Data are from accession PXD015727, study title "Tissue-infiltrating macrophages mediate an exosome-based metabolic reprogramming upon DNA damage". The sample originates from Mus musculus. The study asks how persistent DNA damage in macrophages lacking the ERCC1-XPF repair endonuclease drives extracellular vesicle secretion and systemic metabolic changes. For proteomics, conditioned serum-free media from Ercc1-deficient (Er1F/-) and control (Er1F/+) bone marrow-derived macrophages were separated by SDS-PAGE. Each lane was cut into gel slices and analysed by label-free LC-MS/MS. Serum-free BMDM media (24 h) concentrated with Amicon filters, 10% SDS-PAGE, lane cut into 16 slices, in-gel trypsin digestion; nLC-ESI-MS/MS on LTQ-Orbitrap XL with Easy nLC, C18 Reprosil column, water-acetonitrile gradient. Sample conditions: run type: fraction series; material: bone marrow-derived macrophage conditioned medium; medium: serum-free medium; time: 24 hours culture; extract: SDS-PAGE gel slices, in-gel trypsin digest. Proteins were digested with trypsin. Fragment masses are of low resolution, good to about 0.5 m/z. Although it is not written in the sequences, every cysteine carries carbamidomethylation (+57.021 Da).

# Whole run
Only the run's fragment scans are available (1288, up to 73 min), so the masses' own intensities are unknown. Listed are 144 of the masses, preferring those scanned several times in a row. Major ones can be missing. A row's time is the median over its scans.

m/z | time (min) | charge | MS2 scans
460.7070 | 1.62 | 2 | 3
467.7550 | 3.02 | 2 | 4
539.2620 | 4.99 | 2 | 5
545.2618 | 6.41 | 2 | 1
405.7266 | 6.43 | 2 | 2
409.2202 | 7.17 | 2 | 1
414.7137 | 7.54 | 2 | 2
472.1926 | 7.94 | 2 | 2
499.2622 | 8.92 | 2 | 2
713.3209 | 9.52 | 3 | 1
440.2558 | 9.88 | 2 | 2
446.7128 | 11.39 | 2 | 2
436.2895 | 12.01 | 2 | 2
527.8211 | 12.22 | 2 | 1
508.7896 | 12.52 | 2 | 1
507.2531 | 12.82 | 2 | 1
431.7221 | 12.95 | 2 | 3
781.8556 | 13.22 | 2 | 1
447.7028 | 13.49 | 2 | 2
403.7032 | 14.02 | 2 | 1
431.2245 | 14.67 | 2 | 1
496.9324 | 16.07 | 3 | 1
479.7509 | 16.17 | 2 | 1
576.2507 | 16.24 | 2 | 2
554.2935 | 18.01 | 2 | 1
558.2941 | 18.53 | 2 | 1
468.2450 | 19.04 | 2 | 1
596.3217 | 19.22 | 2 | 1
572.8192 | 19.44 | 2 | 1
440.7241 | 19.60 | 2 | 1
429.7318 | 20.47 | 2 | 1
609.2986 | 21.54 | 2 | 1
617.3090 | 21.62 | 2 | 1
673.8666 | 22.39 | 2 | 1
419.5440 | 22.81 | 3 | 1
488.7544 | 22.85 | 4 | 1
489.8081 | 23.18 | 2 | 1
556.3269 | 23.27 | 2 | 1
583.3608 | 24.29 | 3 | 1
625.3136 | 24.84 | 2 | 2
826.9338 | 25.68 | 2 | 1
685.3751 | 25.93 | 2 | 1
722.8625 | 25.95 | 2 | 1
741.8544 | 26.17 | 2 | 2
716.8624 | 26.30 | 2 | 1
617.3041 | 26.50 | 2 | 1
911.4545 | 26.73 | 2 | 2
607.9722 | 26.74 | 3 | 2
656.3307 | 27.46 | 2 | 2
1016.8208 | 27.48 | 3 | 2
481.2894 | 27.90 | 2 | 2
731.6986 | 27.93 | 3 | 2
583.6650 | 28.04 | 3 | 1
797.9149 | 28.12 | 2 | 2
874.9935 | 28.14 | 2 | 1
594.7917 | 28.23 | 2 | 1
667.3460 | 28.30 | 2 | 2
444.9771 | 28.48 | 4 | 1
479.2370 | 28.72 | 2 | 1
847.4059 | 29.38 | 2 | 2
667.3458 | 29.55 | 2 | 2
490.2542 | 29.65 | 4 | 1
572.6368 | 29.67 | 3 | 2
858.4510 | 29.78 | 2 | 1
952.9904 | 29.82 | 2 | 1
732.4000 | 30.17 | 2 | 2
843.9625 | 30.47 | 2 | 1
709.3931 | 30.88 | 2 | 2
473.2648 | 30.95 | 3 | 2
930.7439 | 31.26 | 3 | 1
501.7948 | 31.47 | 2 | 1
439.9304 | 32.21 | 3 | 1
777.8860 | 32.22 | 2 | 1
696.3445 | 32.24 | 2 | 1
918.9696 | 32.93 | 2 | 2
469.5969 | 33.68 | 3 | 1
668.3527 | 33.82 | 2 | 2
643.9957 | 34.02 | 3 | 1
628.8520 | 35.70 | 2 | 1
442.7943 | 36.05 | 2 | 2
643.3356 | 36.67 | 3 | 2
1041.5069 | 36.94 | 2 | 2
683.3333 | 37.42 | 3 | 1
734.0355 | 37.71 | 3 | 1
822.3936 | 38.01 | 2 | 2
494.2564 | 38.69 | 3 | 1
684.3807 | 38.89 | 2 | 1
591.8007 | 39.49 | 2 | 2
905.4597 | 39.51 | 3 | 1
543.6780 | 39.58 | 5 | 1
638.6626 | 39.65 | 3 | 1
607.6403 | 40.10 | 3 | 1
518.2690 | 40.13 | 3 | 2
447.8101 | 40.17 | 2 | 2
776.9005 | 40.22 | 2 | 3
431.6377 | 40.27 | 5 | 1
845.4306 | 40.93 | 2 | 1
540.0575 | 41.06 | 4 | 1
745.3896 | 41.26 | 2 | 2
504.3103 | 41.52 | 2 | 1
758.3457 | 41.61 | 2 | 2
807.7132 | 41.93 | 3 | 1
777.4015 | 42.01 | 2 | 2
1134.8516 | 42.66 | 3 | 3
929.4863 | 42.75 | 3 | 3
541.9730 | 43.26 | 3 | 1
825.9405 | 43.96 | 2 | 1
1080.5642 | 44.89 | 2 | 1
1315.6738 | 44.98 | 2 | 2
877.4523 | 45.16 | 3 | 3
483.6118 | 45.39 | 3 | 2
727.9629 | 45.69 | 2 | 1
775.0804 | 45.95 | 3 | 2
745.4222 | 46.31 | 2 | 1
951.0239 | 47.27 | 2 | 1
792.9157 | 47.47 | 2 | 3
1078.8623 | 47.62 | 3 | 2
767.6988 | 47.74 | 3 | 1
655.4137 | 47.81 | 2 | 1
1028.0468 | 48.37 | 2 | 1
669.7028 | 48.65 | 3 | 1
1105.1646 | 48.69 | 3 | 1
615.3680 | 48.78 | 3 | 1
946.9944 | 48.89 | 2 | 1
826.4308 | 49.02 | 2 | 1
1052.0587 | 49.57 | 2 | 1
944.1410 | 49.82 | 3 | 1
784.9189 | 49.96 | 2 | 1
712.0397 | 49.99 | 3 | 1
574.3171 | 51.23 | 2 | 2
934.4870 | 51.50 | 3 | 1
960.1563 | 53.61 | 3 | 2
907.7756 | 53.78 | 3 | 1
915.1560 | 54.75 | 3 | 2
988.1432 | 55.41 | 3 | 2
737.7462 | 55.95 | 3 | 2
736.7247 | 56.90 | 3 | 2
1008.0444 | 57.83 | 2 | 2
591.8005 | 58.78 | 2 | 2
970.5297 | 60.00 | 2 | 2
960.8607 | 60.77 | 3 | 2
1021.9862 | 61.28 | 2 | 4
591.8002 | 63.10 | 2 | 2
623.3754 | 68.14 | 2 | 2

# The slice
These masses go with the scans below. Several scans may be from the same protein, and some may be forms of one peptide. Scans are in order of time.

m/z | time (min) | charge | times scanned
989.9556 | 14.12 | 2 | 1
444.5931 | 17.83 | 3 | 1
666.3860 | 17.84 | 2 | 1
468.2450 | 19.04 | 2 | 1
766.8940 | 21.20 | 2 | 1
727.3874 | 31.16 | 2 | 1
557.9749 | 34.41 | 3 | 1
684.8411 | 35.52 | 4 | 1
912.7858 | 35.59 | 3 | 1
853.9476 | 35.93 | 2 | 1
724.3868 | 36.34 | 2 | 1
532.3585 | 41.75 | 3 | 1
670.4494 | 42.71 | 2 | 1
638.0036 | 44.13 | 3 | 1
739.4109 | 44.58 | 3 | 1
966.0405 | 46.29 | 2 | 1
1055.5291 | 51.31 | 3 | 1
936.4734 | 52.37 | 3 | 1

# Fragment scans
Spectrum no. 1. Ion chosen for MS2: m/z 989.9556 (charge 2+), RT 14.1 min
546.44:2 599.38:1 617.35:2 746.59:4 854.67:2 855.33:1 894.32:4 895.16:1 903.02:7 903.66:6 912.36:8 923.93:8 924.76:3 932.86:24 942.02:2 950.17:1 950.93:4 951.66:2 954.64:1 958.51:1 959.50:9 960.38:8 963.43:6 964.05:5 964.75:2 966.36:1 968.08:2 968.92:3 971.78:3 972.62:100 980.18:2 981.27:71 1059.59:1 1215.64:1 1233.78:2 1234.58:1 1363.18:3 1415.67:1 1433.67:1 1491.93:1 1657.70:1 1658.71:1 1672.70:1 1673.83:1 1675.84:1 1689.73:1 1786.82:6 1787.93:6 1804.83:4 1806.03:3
Candidate sequences:
1. FREEQELDQELEEER - uncertain
2. WRDCQCANCLLVVER - outside chance
Fragment assignments, taking the likeliest candidate: y7+ or b7+ = 932.86, precursor-H2O++ = 981.27

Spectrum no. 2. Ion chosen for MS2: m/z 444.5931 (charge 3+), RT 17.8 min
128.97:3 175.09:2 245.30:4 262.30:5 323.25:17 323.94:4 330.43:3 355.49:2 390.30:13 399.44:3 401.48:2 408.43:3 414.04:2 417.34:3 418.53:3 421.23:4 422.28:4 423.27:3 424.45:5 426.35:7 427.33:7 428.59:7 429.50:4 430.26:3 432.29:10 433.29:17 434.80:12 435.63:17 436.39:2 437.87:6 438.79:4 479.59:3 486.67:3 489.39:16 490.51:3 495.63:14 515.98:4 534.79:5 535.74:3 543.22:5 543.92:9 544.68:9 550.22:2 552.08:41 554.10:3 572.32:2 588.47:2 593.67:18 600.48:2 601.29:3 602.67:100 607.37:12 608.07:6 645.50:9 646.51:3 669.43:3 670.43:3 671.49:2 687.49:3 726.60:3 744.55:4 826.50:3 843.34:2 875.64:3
Candidate sequences:
1. KTLNTEGVVKSR - secure
Fragment assignments: y1+ = 175.09, y2+ = 262.30, y3+ = 390.30, y4+ = 489.39, y5+ = 588.47, y6+ = 645.50, y6++ = 323.25, y8+ = 875.64, y9++ = 495.63, y10++ = 552.08, y11++ = 602.67, b6+ = 687.49, b7+ = 744.55, y11-H2O++ = 593.67, y4+ M+1 = 490.51, y6+ M+1 = 646.51

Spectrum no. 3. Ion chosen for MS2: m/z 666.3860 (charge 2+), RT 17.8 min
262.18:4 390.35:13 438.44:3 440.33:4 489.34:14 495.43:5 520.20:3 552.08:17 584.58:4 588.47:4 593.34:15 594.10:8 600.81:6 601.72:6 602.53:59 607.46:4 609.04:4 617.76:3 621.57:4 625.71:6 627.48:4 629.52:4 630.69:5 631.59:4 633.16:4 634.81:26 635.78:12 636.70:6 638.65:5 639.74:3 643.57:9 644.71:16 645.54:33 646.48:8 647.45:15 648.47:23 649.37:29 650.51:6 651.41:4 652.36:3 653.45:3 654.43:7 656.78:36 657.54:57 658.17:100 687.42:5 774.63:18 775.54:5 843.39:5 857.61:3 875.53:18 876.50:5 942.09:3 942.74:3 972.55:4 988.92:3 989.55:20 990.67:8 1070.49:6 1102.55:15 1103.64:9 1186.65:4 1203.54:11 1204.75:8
The same neutral mass as scan 2, in a different charge state and at about the same time. Shared peaks include scan 2's y3+, y4+, y5+, y6+, y8+, y9++, y10++ and y11++.
Candidate sequences:
1. KTLNTEGVVKSR - secure
Fragment assignments: y2+ = 262.18, y3+ = 390.35, y4+ = 489.34, y5+ = 588.47, y6+ = 645.54, y7+ = 774.63, y8+ = 875.53, y8++ = 438.44, y9+ = 989.55, y9++ = 495.43, y10+ = 1102.55, y10++ = 552.08, y11+ = 1203.54, y11++ = 602.53, b6+ = 687.42, b8+ = 843.39, b9+ = 942.74, b10+ = 1070.49, y6-H2O+ = 627.48, y8-H2O+ = 857.61, y9-NH3+ = 972.55, y11-NH3+ = 1186.65, y11-H2O++ = 593.34, b4-NH3+ = 440.33, precursor-H2O++ = 657.54, y6+ M+1 = 646.48, y7+ M+1 = 775.54, y8+ M+1 = 876.50, y9+ M+1 = 990.67, y10+ M+1 = 1103.64

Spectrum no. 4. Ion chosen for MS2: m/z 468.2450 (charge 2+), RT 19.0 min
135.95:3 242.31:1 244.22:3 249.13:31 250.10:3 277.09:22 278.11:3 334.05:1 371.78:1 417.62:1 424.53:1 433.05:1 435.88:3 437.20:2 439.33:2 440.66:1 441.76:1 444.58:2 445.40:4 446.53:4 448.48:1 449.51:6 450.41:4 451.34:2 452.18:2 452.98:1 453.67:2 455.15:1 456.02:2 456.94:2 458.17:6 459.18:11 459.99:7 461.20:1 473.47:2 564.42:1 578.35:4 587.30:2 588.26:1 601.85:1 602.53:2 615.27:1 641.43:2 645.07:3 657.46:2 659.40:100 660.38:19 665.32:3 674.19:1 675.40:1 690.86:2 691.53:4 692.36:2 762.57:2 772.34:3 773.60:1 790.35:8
Candidate sequences:
1. YLGETQPK - secure
Fragment assignments: y2+ = 244.22, y6+ = 659.40, b2+ = 277.09, b4-H2O+ = 445.40, a2+ = 249.13, precursor-H2O++ = 459.18, y6+ M+1 = 660.38

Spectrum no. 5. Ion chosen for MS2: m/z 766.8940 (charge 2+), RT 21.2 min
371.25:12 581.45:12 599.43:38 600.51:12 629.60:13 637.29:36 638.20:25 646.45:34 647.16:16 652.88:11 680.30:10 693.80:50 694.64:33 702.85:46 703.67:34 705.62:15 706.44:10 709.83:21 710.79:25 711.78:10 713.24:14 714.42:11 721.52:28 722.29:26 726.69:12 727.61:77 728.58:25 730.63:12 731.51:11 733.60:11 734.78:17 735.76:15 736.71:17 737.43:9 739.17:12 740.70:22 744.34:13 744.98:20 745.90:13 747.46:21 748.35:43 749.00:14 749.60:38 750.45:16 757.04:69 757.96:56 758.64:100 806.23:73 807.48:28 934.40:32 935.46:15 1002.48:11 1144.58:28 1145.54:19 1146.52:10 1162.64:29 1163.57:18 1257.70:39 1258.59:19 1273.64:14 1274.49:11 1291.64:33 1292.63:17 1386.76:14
Candidate sequences:
1. KEETLREEELEK - probable
2. LKECCDKPLLEK - outside chance
Fragment assignments, taking the likeliest candidate: y5+ = 647.16, y11++ = 702.85, b9+ = 1144.58, b10+ = 1257.70, b11+ = 1386.76, y3-H2O+ = 371.25, b11++ or y11-H2O++ = 693.80, b9+ M+1 = 1145.54, b10+ M+1 = 1258.59

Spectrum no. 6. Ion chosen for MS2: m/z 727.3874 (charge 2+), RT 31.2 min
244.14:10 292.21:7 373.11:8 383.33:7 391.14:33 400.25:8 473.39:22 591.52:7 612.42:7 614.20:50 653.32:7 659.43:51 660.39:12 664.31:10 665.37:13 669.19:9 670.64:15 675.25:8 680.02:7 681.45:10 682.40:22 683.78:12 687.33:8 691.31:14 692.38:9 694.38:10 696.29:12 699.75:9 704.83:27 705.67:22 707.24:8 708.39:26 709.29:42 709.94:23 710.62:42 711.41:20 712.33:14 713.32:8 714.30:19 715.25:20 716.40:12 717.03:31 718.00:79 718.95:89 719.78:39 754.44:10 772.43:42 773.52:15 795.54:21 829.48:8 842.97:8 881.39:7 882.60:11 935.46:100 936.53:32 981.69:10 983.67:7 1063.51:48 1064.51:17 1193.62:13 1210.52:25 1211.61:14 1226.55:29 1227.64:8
Compared with scan 4, this peptide measures about 518.28 Da heavier. The peaks in common include that scan's y2+ and y6+. Shifted by that mass: scan 4's b2+ to 795.54 (b6+ here).
Candidate sequences:
1. NLYKYLGETQPK - secure
Fragment assignments: y2+ = 244.14, y4+ = 473.39, y6+ = 659.43, y7+ = 772.43, y8+ = 935.46, y9+ = 1063.51, y10+ = 1226.55, y10++ = 614.20, y11++ = 670.64, b3+ = 391.14, b5+ = 682.40, b6+ = 795.54, b8+ = 981.69, b10+ = 1210.52, y7-H2O+ = 754.44, b3-H2O+ = 373.11, b5-H2O+ = 664.31, b5-NH3+ = 665.37, b10-NH3+ = 1193.62, precursor-H2O++ = 718.00, y6+ M+1 = 660.39, y7+ M+1 = 773.52, y8+ M+1 = 936.53, b10+ M+1 = 1211.61, y10+ M+1 = 1227.64

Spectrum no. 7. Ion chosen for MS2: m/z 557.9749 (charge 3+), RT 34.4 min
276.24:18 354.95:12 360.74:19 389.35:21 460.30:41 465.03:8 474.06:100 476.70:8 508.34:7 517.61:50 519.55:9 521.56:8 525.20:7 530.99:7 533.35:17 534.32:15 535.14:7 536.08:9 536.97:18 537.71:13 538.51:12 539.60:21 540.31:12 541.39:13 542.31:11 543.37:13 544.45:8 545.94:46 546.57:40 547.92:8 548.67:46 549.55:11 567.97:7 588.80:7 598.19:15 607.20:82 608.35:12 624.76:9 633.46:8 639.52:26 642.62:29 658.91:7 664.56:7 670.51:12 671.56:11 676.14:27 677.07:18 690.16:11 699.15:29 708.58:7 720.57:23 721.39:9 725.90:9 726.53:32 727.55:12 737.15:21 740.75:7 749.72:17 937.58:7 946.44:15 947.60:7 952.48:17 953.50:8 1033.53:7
Candidate sequences:
1. GYTLTALGHLAQTLGR - favoured
Fragment assignments: y9+ = 952.48, y9++ = 476.70, y10++ = 533.35, y13++ = 676.14, y14++ = 726.53, b5+ = 536.08, b6+ = 607.20, b8++ = 389.35, b13++ = 664.56, b15++ = 749.72, a5+ = 508.34, b6+ M+1 = 608.35, y9+ M+1 = 953.50

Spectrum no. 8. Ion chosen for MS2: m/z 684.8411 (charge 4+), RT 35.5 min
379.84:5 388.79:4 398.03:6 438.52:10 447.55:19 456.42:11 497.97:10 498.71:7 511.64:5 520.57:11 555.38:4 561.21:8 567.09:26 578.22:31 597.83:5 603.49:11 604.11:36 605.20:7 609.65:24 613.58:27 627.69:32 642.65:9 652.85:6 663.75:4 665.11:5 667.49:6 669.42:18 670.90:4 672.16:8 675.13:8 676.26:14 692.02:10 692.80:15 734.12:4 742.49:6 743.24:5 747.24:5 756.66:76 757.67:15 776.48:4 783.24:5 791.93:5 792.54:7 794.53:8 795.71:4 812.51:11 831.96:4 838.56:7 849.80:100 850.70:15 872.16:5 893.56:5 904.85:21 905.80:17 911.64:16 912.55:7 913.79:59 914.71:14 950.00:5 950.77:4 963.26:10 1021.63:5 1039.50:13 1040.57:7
Candidate sequences:
1. EIRPNTTVQWEEVCRPWVSGHR - secure
Fragment assignments: y4+ = 456.42, y5+ = 555.38, y7+ = 838.56, y8++ = 497.97, y9++ = 578.22, y10++ = 627.69, y11++ = 692.02, y12++ = 756.66, y13++ = 849.80, y13+++ = 567.09, y14++ = 913.79, y14+++ = 609.65, y15++ = 963.26, y15+++ = 642.65, y16+++ = 676.26, b7+ = 812.51, b8+ = 911.64, b9+ = 1039.50, b9++ = 520.57, b10++ = 613.58, b14++ = 872.16, b7-H2O+ = 794.53, b8-H2O+ = 893.56, b9-H2O+ = 1021.63, b7-H2O+ M+1 = 795.71, b8+ M+1 = 912.55, b9+ M+1 = 1040.57

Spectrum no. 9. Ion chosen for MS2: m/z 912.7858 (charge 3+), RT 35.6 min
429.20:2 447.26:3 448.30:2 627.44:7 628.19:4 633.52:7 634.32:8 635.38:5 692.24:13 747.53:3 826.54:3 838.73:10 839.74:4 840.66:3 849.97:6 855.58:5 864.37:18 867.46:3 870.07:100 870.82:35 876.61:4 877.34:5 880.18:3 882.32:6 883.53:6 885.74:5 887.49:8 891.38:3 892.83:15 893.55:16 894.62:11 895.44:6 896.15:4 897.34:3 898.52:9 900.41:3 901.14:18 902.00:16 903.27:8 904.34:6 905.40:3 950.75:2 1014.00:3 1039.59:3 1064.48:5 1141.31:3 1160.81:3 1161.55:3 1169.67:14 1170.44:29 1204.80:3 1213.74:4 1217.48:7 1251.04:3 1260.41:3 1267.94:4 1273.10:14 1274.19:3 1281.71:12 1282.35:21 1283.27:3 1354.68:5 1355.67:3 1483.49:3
Candidate sequences:
1. EIRPNTTVQWEEVCRPWVSGHR - probable
Fragment assignments: y11++ = 692.24, y19++ = 1169.67, y21+++ = 870.07, b9+ = 1039.59, b11+ = 1354.68, b18++ = 1141.31, b21++ = 1281.71, b8-H2O+ = 893.55, b21-NH3++ or b21-H2O++ = 1273.10, b8-H2O+ M+1 = 894.62, b11+ M+1 = 1355.67

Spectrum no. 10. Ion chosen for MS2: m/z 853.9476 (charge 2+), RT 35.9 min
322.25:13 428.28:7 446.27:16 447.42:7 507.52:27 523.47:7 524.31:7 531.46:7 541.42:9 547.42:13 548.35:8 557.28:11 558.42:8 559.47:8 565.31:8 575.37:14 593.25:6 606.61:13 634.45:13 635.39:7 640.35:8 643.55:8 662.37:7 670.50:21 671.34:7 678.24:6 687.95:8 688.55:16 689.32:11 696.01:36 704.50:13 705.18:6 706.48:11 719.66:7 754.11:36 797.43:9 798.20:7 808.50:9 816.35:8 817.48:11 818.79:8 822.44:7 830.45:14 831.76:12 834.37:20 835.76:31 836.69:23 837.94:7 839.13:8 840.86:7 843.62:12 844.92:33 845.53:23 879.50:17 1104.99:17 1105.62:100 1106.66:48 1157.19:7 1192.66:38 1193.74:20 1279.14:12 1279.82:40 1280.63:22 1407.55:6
Candidate sequences:
1. LSVQSSPECIVGKFR - secure
Fragment assignments: y2+ = 322.25, y4+ = 507.52, y5+ = 606.61, y6+ = 719.66, y7+ = 879.50, y9+ = 1105.62, y10+ = 1192.66, y11+ = 1279.82, y11++ = 640.35, y12++ = 704.50, y13++ = 754.11, y14++ = 797.43, b4+ = 428.28, precursor-H2O++ = 844.92, y9+ M+1 = 1106.66, y10+ M+1 = 1193.74, y11+ M+1 = 1280.63

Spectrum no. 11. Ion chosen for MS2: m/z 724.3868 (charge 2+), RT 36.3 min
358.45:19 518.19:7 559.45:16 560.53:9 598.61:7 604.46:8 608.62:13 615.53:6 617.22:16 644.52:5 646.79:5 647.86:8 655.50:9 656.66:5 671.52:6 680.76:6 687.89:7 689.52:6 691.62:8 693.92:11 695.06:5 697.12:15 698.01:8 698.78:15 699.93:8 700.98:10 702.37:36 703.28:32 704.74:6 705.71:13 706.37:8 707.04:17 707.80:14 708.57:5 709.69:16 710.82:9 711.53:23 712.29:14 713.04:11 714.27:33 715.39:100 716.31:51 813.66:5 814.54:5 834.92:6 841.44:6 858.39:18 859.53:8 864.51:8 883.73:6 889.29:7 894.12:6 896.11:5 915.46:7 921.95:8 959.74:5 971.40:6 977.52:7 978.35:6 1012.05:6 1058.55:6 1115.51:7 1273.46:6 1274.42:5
Candidate sequences:
1. GGTPSAFDRILASR - probable
Fragment assignments: y5+ = 559.45, y8+ = 977.52, y11++ = 617.22, b9+ = 889.29, b11+ = 1115.51, b13+ = 1273.46, y8+ M+1 = 978.35, b13+ M+1 = 1274.42

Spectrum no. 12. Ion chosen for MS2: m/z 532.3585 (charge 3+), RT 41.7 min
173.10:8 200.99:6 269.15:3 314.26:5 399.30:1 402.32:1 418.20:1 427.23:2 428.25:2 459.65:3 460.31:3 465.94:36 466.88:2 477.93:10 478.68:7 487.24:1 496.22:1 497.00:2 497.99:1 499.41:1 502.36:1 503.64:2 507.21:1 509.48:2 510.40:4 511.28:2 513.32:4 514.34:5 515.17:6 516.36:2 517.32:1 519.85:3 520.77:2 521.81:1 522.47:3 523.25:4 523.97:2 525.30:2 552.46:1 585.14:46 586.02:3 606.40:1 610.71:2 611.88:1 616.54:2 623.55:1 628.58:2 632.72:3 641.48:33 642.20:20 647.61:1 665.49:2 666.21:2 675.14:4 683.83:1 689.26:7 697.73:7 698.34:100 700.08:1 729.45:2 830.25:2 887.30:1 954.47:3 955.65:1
Candidate sequences:
1. SIILTIPKITIKVR - secure
Fragment assignments: y4+ = 515.17, y8+ = 954.47, y8++ = 477.93, y10++ = 585.14, y11++ = 641.48, y12++ = 698.34, y12+++ = 465.94, b2+ = 200.99, b3+ = 314.26, b4+ = 427.23, a2+ = 173.10, y4+ M+1 = 516.36, y8+ M+1 = 955.65

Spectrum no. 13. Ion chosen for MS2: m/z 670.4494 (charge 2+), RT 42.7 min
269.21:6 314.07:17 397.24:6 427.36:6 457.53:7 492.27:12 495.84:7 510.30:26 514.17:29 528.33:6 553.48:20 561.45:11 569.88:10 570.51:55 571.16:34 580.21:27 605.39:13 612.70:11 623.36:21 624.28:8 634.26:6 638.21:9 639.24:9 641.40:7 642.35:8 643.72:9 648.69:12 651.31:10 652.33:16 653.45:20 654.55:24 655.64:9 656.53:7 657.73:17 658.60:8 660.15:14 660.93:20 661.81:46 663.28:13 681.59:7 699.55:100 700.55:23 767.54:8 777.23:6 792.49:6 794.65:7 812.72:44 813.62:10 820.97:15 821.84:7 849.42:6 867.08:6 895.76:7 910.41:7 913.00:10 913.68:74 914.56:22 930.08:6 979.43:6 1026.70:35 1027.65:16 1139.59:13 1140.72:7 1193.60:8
Against scan 12, the neutral mass is about 255.17 Da lighter. Shared peaks include that scan's b3+ and b4+. Moved by the same mass, divided by the ion's charge: that scan's y8+ to 699.55 (y6+ here), y11++ to 514.17 (y9++ here), y12++ to 570.51 (y10++ here).
Candidate sequences:
1. SIILTIPKITIK - secure
Fragment assignments: y6+ = 699.55, y7+ = 812.72, y8+ = 913.68, y9+ = 1026.70, y9++ = 514.17, y10+ = 1139.59, y10++ = 570.51, b3+ = 314.07, b4+ = 427.36, b5+ = 528.33, b6+ = 641.40, y6-H2O+ = 681.59, y7-H2O+ = 794.65, y8-H2O+ = 895.76, b5-H2O+ = 510.30, b6-H2O+ = 623.36, precursor-H2O++ = 661.81, b6-H2O+ M+1 = 624.28, y6+ M+1 = 700.55, y7+ M+1 = 813.62, y8+ M+1 = 914.56, y9+ M+1 = 1027.65, y10+ M+1 = 1140.72

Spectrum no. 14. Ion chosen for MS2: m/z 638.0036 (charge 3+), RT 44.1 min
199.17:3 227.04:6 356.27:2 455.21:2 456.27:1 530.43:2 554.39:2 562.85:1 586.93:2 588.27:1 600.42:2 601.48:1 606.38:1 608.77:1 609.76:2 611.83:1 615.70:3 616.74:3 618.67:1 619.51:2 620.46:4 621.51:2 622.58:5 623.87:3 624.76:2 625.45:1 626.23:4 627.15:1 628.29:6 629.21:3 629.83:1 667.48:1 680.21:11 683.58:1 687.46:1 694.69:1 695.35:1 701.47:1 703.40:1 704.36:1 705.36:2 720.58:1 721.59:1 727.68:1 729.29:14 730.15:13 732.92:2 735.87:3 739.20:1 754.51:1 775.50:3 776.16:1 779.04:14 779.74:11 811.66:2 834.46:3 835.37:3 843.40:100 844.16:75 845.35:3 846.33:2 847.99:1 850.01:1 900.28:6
Candidate sequences:
1. IIEVVDAIMTTAQSHQR - secure
Fragment assignments: y11++ = 622.58, y12++ = 680.21, y13++ = 729.29, y14++ = 779.04, y15++ = 843.40, y16++ = 900.28, b2+ = 227.04, b3+ = 356.27, b4+ = 455.21, y15-H2O++ = 834.46, b12-H2O++ = 620.46, a2+ = 199.17

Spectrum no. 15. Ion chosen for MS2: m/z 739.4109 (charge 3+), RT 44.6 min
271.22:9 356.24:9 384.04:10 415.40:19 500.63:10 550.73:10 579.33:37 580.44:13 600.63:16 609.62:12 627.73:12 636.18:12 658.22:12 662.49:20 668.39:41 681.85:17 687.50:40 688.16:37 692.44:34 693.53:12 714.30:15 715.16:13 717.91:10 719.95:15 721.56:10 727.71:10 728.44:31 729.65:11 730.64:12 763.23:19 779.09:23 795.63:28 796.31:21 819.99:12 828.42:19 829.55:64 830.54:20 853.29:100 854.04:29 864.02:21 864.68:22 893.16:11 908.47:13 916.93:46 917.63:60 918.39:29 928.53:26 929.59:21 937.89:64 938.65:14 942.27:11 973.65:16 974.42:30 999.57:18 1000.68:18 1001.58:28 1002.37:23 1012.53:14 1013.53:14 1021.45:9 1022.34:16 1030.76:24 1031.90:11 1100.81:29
Candidate sequences:
1. GVNLKDYLNVTAVHLFKER - secure
Fragment assignments: y4+ = 579.33, y5+ = 692.44, y6+ = 829.55, y7+ = 928.53, y8+ = 999.57, y13++ = 795.63, y14++ = 853.29, y15++ = 916.93, y16++ = 973.65, y17++ = 1030.76, y17+++ = 687.50, b3+ = 271.22, b11++ = 609.62, b14++ = 763.23, b16++ = 893.16, a4+ = 356.24, y10++ or b11-H2O++ = 600.63, y4+ M+1 = 580.44, y5+ M+1 = 693.53, y6+ M+1 = 830.54

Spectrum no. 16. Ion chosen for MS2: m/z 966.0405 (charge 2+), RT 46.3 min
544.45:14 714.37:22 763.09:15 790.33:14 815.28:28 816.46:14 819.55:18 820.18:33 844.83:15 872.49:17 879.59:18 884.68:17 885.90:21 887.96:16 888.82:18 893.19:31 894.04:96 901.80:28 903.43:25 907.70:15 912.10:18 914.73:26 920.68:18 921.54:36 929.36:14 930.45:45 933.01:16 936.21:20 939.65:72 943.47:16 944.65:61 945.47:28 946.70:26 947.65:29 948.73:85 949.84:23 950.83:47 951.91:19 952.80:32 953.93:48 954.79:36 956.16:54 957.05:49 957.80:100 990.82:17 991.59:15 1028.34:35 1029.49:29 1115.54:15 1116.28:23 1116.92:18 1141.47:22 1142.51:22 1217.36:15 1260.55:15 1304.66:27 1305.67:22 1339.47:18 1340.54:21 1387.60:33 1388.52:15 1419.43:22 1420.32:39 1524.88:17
Candidate sequences:
1. GVNLKDYLNVTAVHLFK - secure
Fragment assignments: y6+ = 714.37, y7+ = 815.28, y9+ = 1028.34, y10+ = 1141.47, y11+ = 1304.66, y12+ = 1419.43, y15++ = 887.96, b7+ = 790.33, b8+ = 903.43, b10+ = 1116.28, b11+ = 1217.36, b13+ = 1387.60, b14+ = 1524.88, precursor-NH3++ = 957.80, y7+ M+1 = 816.46, y9+ M+1 = 1029.49, y11+ M+1 = 1305.67, b13+ M+1 = 1388.52

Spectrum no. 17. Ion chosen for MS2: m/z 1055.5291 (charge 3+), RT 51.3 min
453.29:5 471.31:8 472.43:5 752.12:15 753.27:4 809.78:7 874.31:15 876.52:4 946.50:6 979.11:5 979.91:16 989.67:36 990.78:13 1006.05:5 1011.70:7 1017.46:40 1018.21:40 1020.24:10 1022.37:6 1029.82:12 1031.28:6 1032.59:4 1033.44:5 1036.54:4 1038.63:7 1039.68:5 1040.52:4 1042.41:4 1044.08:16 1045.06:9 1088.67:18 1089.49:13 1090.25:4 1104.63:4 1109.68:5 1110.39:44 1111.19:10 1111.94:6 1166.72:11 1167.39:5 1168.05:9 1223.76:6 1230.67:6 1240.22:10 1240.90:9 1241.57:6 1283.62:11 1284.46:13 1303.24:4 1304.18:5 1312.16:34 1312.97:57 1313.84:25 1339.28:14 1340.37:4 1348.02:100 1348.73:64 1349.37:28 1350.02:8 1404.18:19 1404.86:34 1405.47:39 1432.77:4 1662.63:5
Candidate sequences:
1. DNKIAGSFLPFLDEDRLEDLGVSSLEER - secure
Fragment assignments: y8+ = 876.52, y9+ = 989.67, y10+ = 1104.63, y13++ = 752.12, y15++ = 874.31, y19++ = 1110.39, y20++ = 1166.72, y21++ = 1240.22, y22++ = 1283.62, y23++ = 1312.16, y24++ = 1348.02, y25++ = 1404.18, y27+++ = 1017.46, b4+ = 471.31, b9+ = 946.50, b15+ = 1662.63, b18++ = 1031.28, b19++ = 1088.67, y23-H2O++ = 1303.24, b4-H2O+ = 453.29, y9+ M+1 = 990.78

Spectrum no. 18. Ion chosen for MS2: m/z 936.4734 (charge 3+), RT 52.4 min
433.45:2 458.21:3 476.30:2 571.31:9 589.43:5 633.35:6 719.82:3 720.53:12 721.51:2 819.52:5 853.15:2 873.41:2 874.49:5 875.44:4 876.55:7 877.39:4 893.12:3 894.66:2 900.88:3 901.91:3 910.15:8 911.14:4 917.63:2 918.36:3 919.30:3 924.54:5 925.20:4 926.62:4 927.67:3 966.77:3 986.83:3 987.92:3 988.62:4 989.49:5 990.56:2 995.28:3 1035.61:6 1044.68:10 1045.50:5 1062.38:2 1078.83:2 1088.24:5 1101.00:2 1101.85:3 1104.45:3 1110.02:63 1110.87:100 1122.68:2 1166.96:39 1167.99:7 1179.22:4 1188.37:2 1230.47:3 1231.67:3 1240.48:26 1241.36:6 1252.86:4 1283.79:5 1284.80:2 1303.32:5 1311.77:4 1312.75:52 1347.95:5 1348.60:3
Relative to scan 17, this peptide measures about 357.17 Da lighter. The peaks in common include scan 17's y8+, y19++, y20++, y21++, y22++ and y24++. Moved by the same mass, divided by the ion's charge: that scan's b9+ to 589.43 (b6+ here), b19++ to 910.15 (b16++ here).
Candidate sequences:
1. IAGSFLPFLDEDRLEDLGVSSLEER - secure
Fragment assignments: y5+ = 633.35, y6+ = 720.53, y7+ = 819.52, y8+ = 876.55, y19++ = 1110.02, y20++ = 1166.96, y21++ = 1240.48, y22++ = 1283.79, y24++ = 1347.95, b5+ = 476.30, b6+ = 589.43, b16++ = 910.15, b17++ = 966.77, b18++ = 995.28, b19++ = 1044.68, b20++ = 1088.24, b22++ = 1188.37, b23++ = 1252.86, b6-H2O+ = 571.31, y6+ M+1 = 721.51, y8+ M+1 = 877.39

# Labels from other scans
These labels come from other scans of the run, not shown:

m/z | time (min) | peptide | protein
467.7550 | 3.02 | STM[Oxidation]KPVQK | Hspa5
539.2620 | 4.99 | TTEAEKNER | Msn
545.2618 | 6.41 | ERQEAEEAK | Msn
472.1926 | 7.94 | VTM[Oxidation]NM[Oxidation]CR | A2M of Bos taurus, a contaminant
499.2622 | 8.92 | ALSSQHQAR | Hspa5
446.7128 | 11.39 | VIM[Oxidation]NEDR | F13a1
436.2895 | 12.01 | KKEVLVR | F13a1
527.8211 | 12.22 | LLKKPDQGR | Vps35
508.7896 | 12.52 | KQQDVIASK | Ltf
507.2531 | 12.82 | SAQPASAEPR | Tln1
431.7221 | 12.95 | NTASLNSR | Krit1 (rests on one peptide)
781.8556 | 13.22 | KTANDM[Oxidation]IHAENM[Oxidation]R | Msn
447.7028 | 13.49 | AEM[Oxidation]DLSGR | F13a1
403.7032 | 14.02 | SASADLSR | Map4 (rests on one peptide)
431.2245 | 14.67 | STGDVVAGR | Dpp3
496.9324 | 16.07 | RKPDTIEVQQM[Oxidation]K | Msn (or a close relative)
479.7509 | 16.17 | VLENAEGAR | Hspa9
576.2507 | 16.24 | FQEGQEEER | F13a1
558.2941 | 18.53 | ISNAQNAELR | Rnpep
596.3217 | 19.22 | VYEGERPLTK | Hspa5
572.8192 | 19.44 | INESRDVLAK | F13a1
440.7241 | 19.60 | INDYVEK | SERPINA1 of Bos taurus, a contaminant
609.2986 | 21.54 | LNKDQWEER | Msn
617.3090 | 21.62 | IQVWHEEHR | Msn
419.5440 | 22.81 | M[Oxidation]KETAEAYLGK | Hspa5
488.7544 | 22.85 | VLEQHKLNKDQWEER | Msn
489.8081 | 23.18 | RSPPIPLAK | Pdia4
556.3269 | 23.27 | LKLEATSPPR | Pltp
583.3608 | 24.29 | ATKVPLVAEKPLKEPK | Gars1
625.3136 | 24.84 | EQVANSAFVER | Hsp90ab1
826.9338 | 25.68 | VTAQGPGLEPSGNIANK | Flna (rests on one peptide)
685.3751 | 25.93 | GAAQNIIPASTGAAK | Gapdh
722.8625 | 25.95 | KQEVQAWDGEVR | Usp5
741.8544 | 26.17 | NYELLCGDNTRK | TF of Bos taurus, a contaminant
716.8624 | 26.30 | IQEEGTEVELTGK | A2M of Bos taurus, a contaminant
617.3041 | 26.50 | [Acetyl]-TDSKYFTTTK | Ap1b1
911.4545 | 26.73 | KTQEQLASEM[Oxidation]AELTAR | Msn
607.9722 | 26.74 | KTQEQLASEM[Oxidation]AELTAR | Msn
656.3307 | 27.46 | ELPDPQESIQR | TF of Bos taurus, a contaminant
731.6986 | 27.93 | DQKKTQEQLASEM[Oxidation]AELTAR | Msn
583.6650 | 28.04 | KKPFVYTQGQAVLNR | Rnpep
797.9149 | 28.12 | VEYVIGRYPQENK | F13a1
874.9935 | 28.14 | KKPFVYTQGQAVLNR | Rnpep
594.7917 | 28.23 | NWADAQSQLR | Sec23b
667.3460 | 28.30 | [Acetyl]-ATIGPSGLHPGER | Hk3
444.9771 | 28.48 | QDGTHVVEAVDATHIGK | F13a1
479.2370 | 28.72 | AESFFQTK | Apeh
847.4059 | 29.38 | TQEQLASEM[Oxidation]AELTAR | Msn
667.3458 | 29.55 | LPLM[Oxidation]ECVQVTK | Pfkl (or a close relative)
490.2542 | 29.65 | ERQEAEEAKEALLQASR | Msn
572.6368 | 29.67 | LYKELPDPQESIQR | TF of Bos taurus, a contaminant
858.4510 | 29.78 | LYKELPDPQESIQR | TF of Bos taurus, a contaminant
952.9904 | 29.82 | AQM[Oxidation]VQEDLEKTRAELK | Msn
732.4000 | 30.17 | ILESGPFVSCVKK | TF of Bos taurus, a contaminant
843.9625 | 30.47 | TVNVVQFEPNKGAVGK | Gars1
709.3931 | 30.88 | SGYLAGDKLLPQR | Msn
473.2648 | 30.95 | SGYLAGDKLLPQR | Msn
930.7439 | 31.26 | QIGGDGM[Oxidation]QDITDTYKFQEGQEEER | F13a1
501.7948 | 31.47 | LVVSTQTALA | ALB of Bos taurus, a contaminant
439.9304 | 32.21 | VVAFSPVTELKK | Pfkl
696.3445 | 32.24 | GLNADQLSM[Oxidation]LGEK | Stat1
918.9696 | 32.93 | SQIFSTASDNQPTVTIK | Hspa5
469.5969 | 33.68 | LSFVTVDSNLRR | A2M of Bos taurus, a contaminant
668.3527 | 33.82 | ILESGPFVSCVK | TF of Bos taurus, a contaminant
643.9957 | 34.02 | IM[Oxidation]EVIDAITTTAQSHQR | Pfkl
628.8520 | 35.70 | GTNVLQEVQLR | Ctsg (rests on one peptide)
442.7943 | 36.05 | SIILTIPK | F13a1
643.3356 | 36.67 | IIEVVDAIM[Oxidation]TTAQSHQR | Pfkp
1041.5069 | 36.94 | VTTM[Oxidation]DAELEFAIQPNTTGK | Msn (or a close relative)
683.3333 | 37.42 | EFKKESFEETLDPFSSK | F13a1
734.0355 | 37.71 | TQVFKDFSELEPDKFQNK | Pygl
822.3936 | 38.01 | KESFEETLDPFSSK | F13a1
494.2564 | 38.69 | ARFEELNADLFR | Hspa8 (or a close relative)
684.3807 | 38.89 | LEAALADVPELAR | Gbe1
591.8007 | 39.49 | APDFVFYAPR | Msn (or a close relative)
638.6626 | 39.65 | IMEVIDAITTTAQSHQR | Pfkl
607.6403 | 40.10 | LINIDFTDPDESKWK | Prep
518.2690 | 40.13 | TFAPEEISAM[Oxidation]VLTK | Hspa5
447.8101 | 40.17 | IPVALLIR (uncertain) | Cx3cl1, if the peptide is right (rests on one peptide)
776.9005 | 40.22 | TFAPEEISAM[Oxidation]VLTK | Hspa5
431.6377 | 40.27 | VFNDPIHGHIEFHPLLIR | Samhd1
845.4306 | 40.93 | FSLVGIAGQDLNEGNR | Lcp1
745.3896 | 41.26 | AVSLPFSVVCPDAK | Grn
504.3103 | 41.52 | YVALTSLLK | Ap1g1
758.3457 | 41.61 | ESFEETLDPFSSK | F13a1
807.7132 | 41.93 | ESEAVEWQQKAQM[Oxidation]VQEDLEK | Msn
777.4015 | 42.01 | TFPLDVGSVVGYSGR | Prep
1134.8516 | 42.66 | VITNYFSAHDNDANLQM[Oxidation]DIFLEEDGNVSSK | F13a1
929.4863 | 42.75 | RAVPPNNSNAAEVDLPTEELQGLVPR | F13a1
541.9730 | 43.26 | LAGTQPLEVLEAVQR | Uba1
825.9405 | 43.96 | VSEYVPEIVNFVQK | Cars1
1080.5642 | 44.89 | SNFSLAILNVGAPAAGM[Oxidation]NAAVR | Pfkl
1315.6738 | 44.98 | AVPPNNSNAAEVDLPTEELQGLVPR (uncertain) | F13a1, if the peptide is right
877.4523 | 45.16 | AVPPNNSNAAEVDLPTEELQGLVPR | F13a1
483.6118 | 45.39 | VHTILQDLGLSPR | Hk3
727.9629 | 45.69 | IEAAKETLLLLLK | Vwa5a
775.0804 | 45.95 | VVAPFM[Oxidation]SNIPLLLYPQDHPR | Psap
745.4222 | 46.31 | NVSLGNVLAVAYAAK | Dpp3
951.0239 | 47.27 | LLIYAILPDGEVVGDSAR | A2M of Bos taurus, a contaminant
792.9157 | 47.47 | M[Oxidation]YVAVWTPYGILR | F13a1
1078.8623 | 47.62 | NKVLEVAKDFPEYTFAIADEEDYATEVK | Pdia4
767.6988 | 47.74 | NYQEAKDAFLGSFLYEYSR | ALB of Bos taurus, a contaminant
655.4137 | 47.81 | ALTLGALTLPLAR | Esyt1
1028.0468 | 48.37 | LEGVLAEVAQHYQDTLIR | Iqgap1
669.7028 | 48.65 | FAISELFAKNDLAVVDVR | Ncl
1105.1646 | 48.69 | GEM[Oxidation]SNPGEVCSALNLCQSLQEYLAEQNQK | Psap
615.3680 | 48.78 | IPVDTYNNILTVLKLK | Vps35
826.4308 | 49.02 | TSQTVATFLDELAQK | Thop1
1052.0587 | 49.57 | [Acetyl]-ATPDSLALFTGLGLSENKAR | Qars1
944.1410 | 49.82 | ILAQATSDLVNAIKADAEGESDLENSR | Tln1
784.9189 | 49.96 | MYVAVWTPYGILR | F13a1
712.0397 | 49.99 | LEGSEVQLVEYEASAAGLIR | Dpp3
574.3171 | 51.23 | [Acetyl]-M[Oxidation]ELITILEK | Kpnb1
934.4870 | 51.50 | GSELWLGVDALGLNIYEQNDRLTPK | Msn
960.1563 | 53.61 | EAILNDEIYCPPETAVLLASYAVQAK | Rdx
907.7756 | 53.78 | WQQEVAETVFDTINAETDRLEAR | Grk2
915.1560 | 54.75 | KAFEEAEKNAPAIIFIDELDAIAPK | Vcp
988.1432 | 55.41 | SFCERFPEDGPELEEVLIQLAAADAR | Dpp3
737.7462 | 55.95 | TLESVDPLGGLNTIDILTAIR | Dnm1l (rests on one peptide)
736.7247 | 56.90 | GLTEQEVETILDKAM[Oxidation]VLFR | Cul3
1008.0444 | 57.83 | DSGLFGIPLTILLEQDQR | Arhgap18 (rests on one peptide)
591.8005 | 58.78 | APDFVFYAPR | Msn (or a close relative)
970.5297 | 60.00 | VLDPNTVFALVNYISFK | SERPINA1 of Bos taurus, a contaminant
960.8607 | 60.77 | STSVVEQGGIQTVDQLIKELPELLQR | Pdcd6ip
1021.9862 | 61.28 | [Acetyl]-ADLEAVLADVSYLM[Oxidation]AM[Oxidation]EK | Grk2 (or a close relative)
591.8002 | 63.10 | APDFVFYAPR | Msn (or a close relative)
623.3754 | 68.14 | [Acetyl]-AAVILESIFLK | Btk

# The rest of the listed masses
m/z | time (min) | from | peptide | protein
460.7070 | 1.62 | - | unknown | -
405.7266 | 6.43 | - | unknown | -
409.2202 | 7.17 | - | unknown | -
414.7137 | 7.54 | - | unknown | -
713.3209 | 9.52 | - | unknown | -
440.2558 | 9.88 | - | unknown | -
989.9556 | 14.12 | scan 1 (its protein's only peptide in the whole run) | FREEQELDQELEEER (only a guess) | Tchh, if the peptide is right (rests on one peptide)
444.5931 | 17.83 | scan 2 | KTLNTEGVVKSR | F13a1
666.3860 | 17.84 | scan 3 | KTLNTEGVVKSR | F13a1
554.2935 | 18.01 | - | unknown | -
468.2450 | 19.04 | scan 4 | YLGETQPK | Samhd1
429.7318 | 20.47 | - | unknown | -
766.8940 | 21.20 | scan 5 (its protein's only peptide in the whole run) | KEETLREEELEK | Mrps25 (rests on one peptide)
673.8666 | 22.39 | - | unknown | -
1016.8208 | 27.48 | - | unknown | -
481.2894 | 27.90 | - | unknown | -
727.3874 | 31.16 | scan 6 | NLYKYLGETQPK | Samhd1
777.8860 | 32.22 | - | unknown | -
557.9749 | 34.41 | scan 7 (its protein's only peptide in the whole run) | GYTLTALGHLAQTLGR (uncertain) | Znhit2, if the peptide is right (rests on one peptide)
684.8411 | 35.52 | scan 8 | EIRPNTTVQWEEVCRPWVSGHR | F13a1
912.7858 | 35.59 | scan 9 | EIRPNTTVQWEEVCRPWVSGHR | F13a1
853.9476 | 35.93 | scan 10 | LSVQSSPECIVGKFR | F13a1
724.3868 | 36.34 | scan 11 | GGTPSAFDRILASR | Pfkp
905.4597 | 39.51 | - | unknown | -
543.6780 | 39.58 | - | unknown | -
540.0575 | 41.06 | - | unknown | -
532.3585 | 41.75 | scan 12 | SIILTIPKITIKVR | F13a1
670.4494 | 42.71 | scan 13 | SIILTIPKITIK | F13a1
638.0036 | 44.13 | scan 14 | IIEVVDAIMTTAQSHQR | Pfkp
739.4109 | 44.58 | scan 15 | GVNLKDYLNVTAVHLFKER | F13a1
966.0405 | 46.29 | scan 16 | GVNLKDYLNVTAVHLFK | F13a1
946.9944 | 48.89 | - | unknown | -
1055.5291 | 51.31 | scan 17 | DNKIAGSFLPFLDEDRLEDLGVSSLEER | Samhd1
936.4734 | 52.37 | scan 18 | IAGSFLPFLDEDRLEDLGVSSLEER | Samhd1

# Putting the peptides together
- Scans 2, 3, 8, 9, 10, 12, 13, 15 and 16: 7 peptides of Coagulation factor XIII A chain (F13a1, Q8BH61). These scans cover residues 39-57, 145-159, 505-516, 625-638 and 683-704 of its 732 residues.
- Scans 4, 6, 17 and 18: 4 peptides of Deoxynucleoside triphosphate triphosphohydrolase SAMHD1 (Samhd1, Q60710). These scans cover residues 102-129 and 495-506 of its 658 residues.
- Scans 11 and 14: 2 peptides of ATP-dependent 6-phosphofructokinase, platelet type (Pfkp, Q9WUA3). These scans cover residues 193-209 and 310-323 of its 784 residues.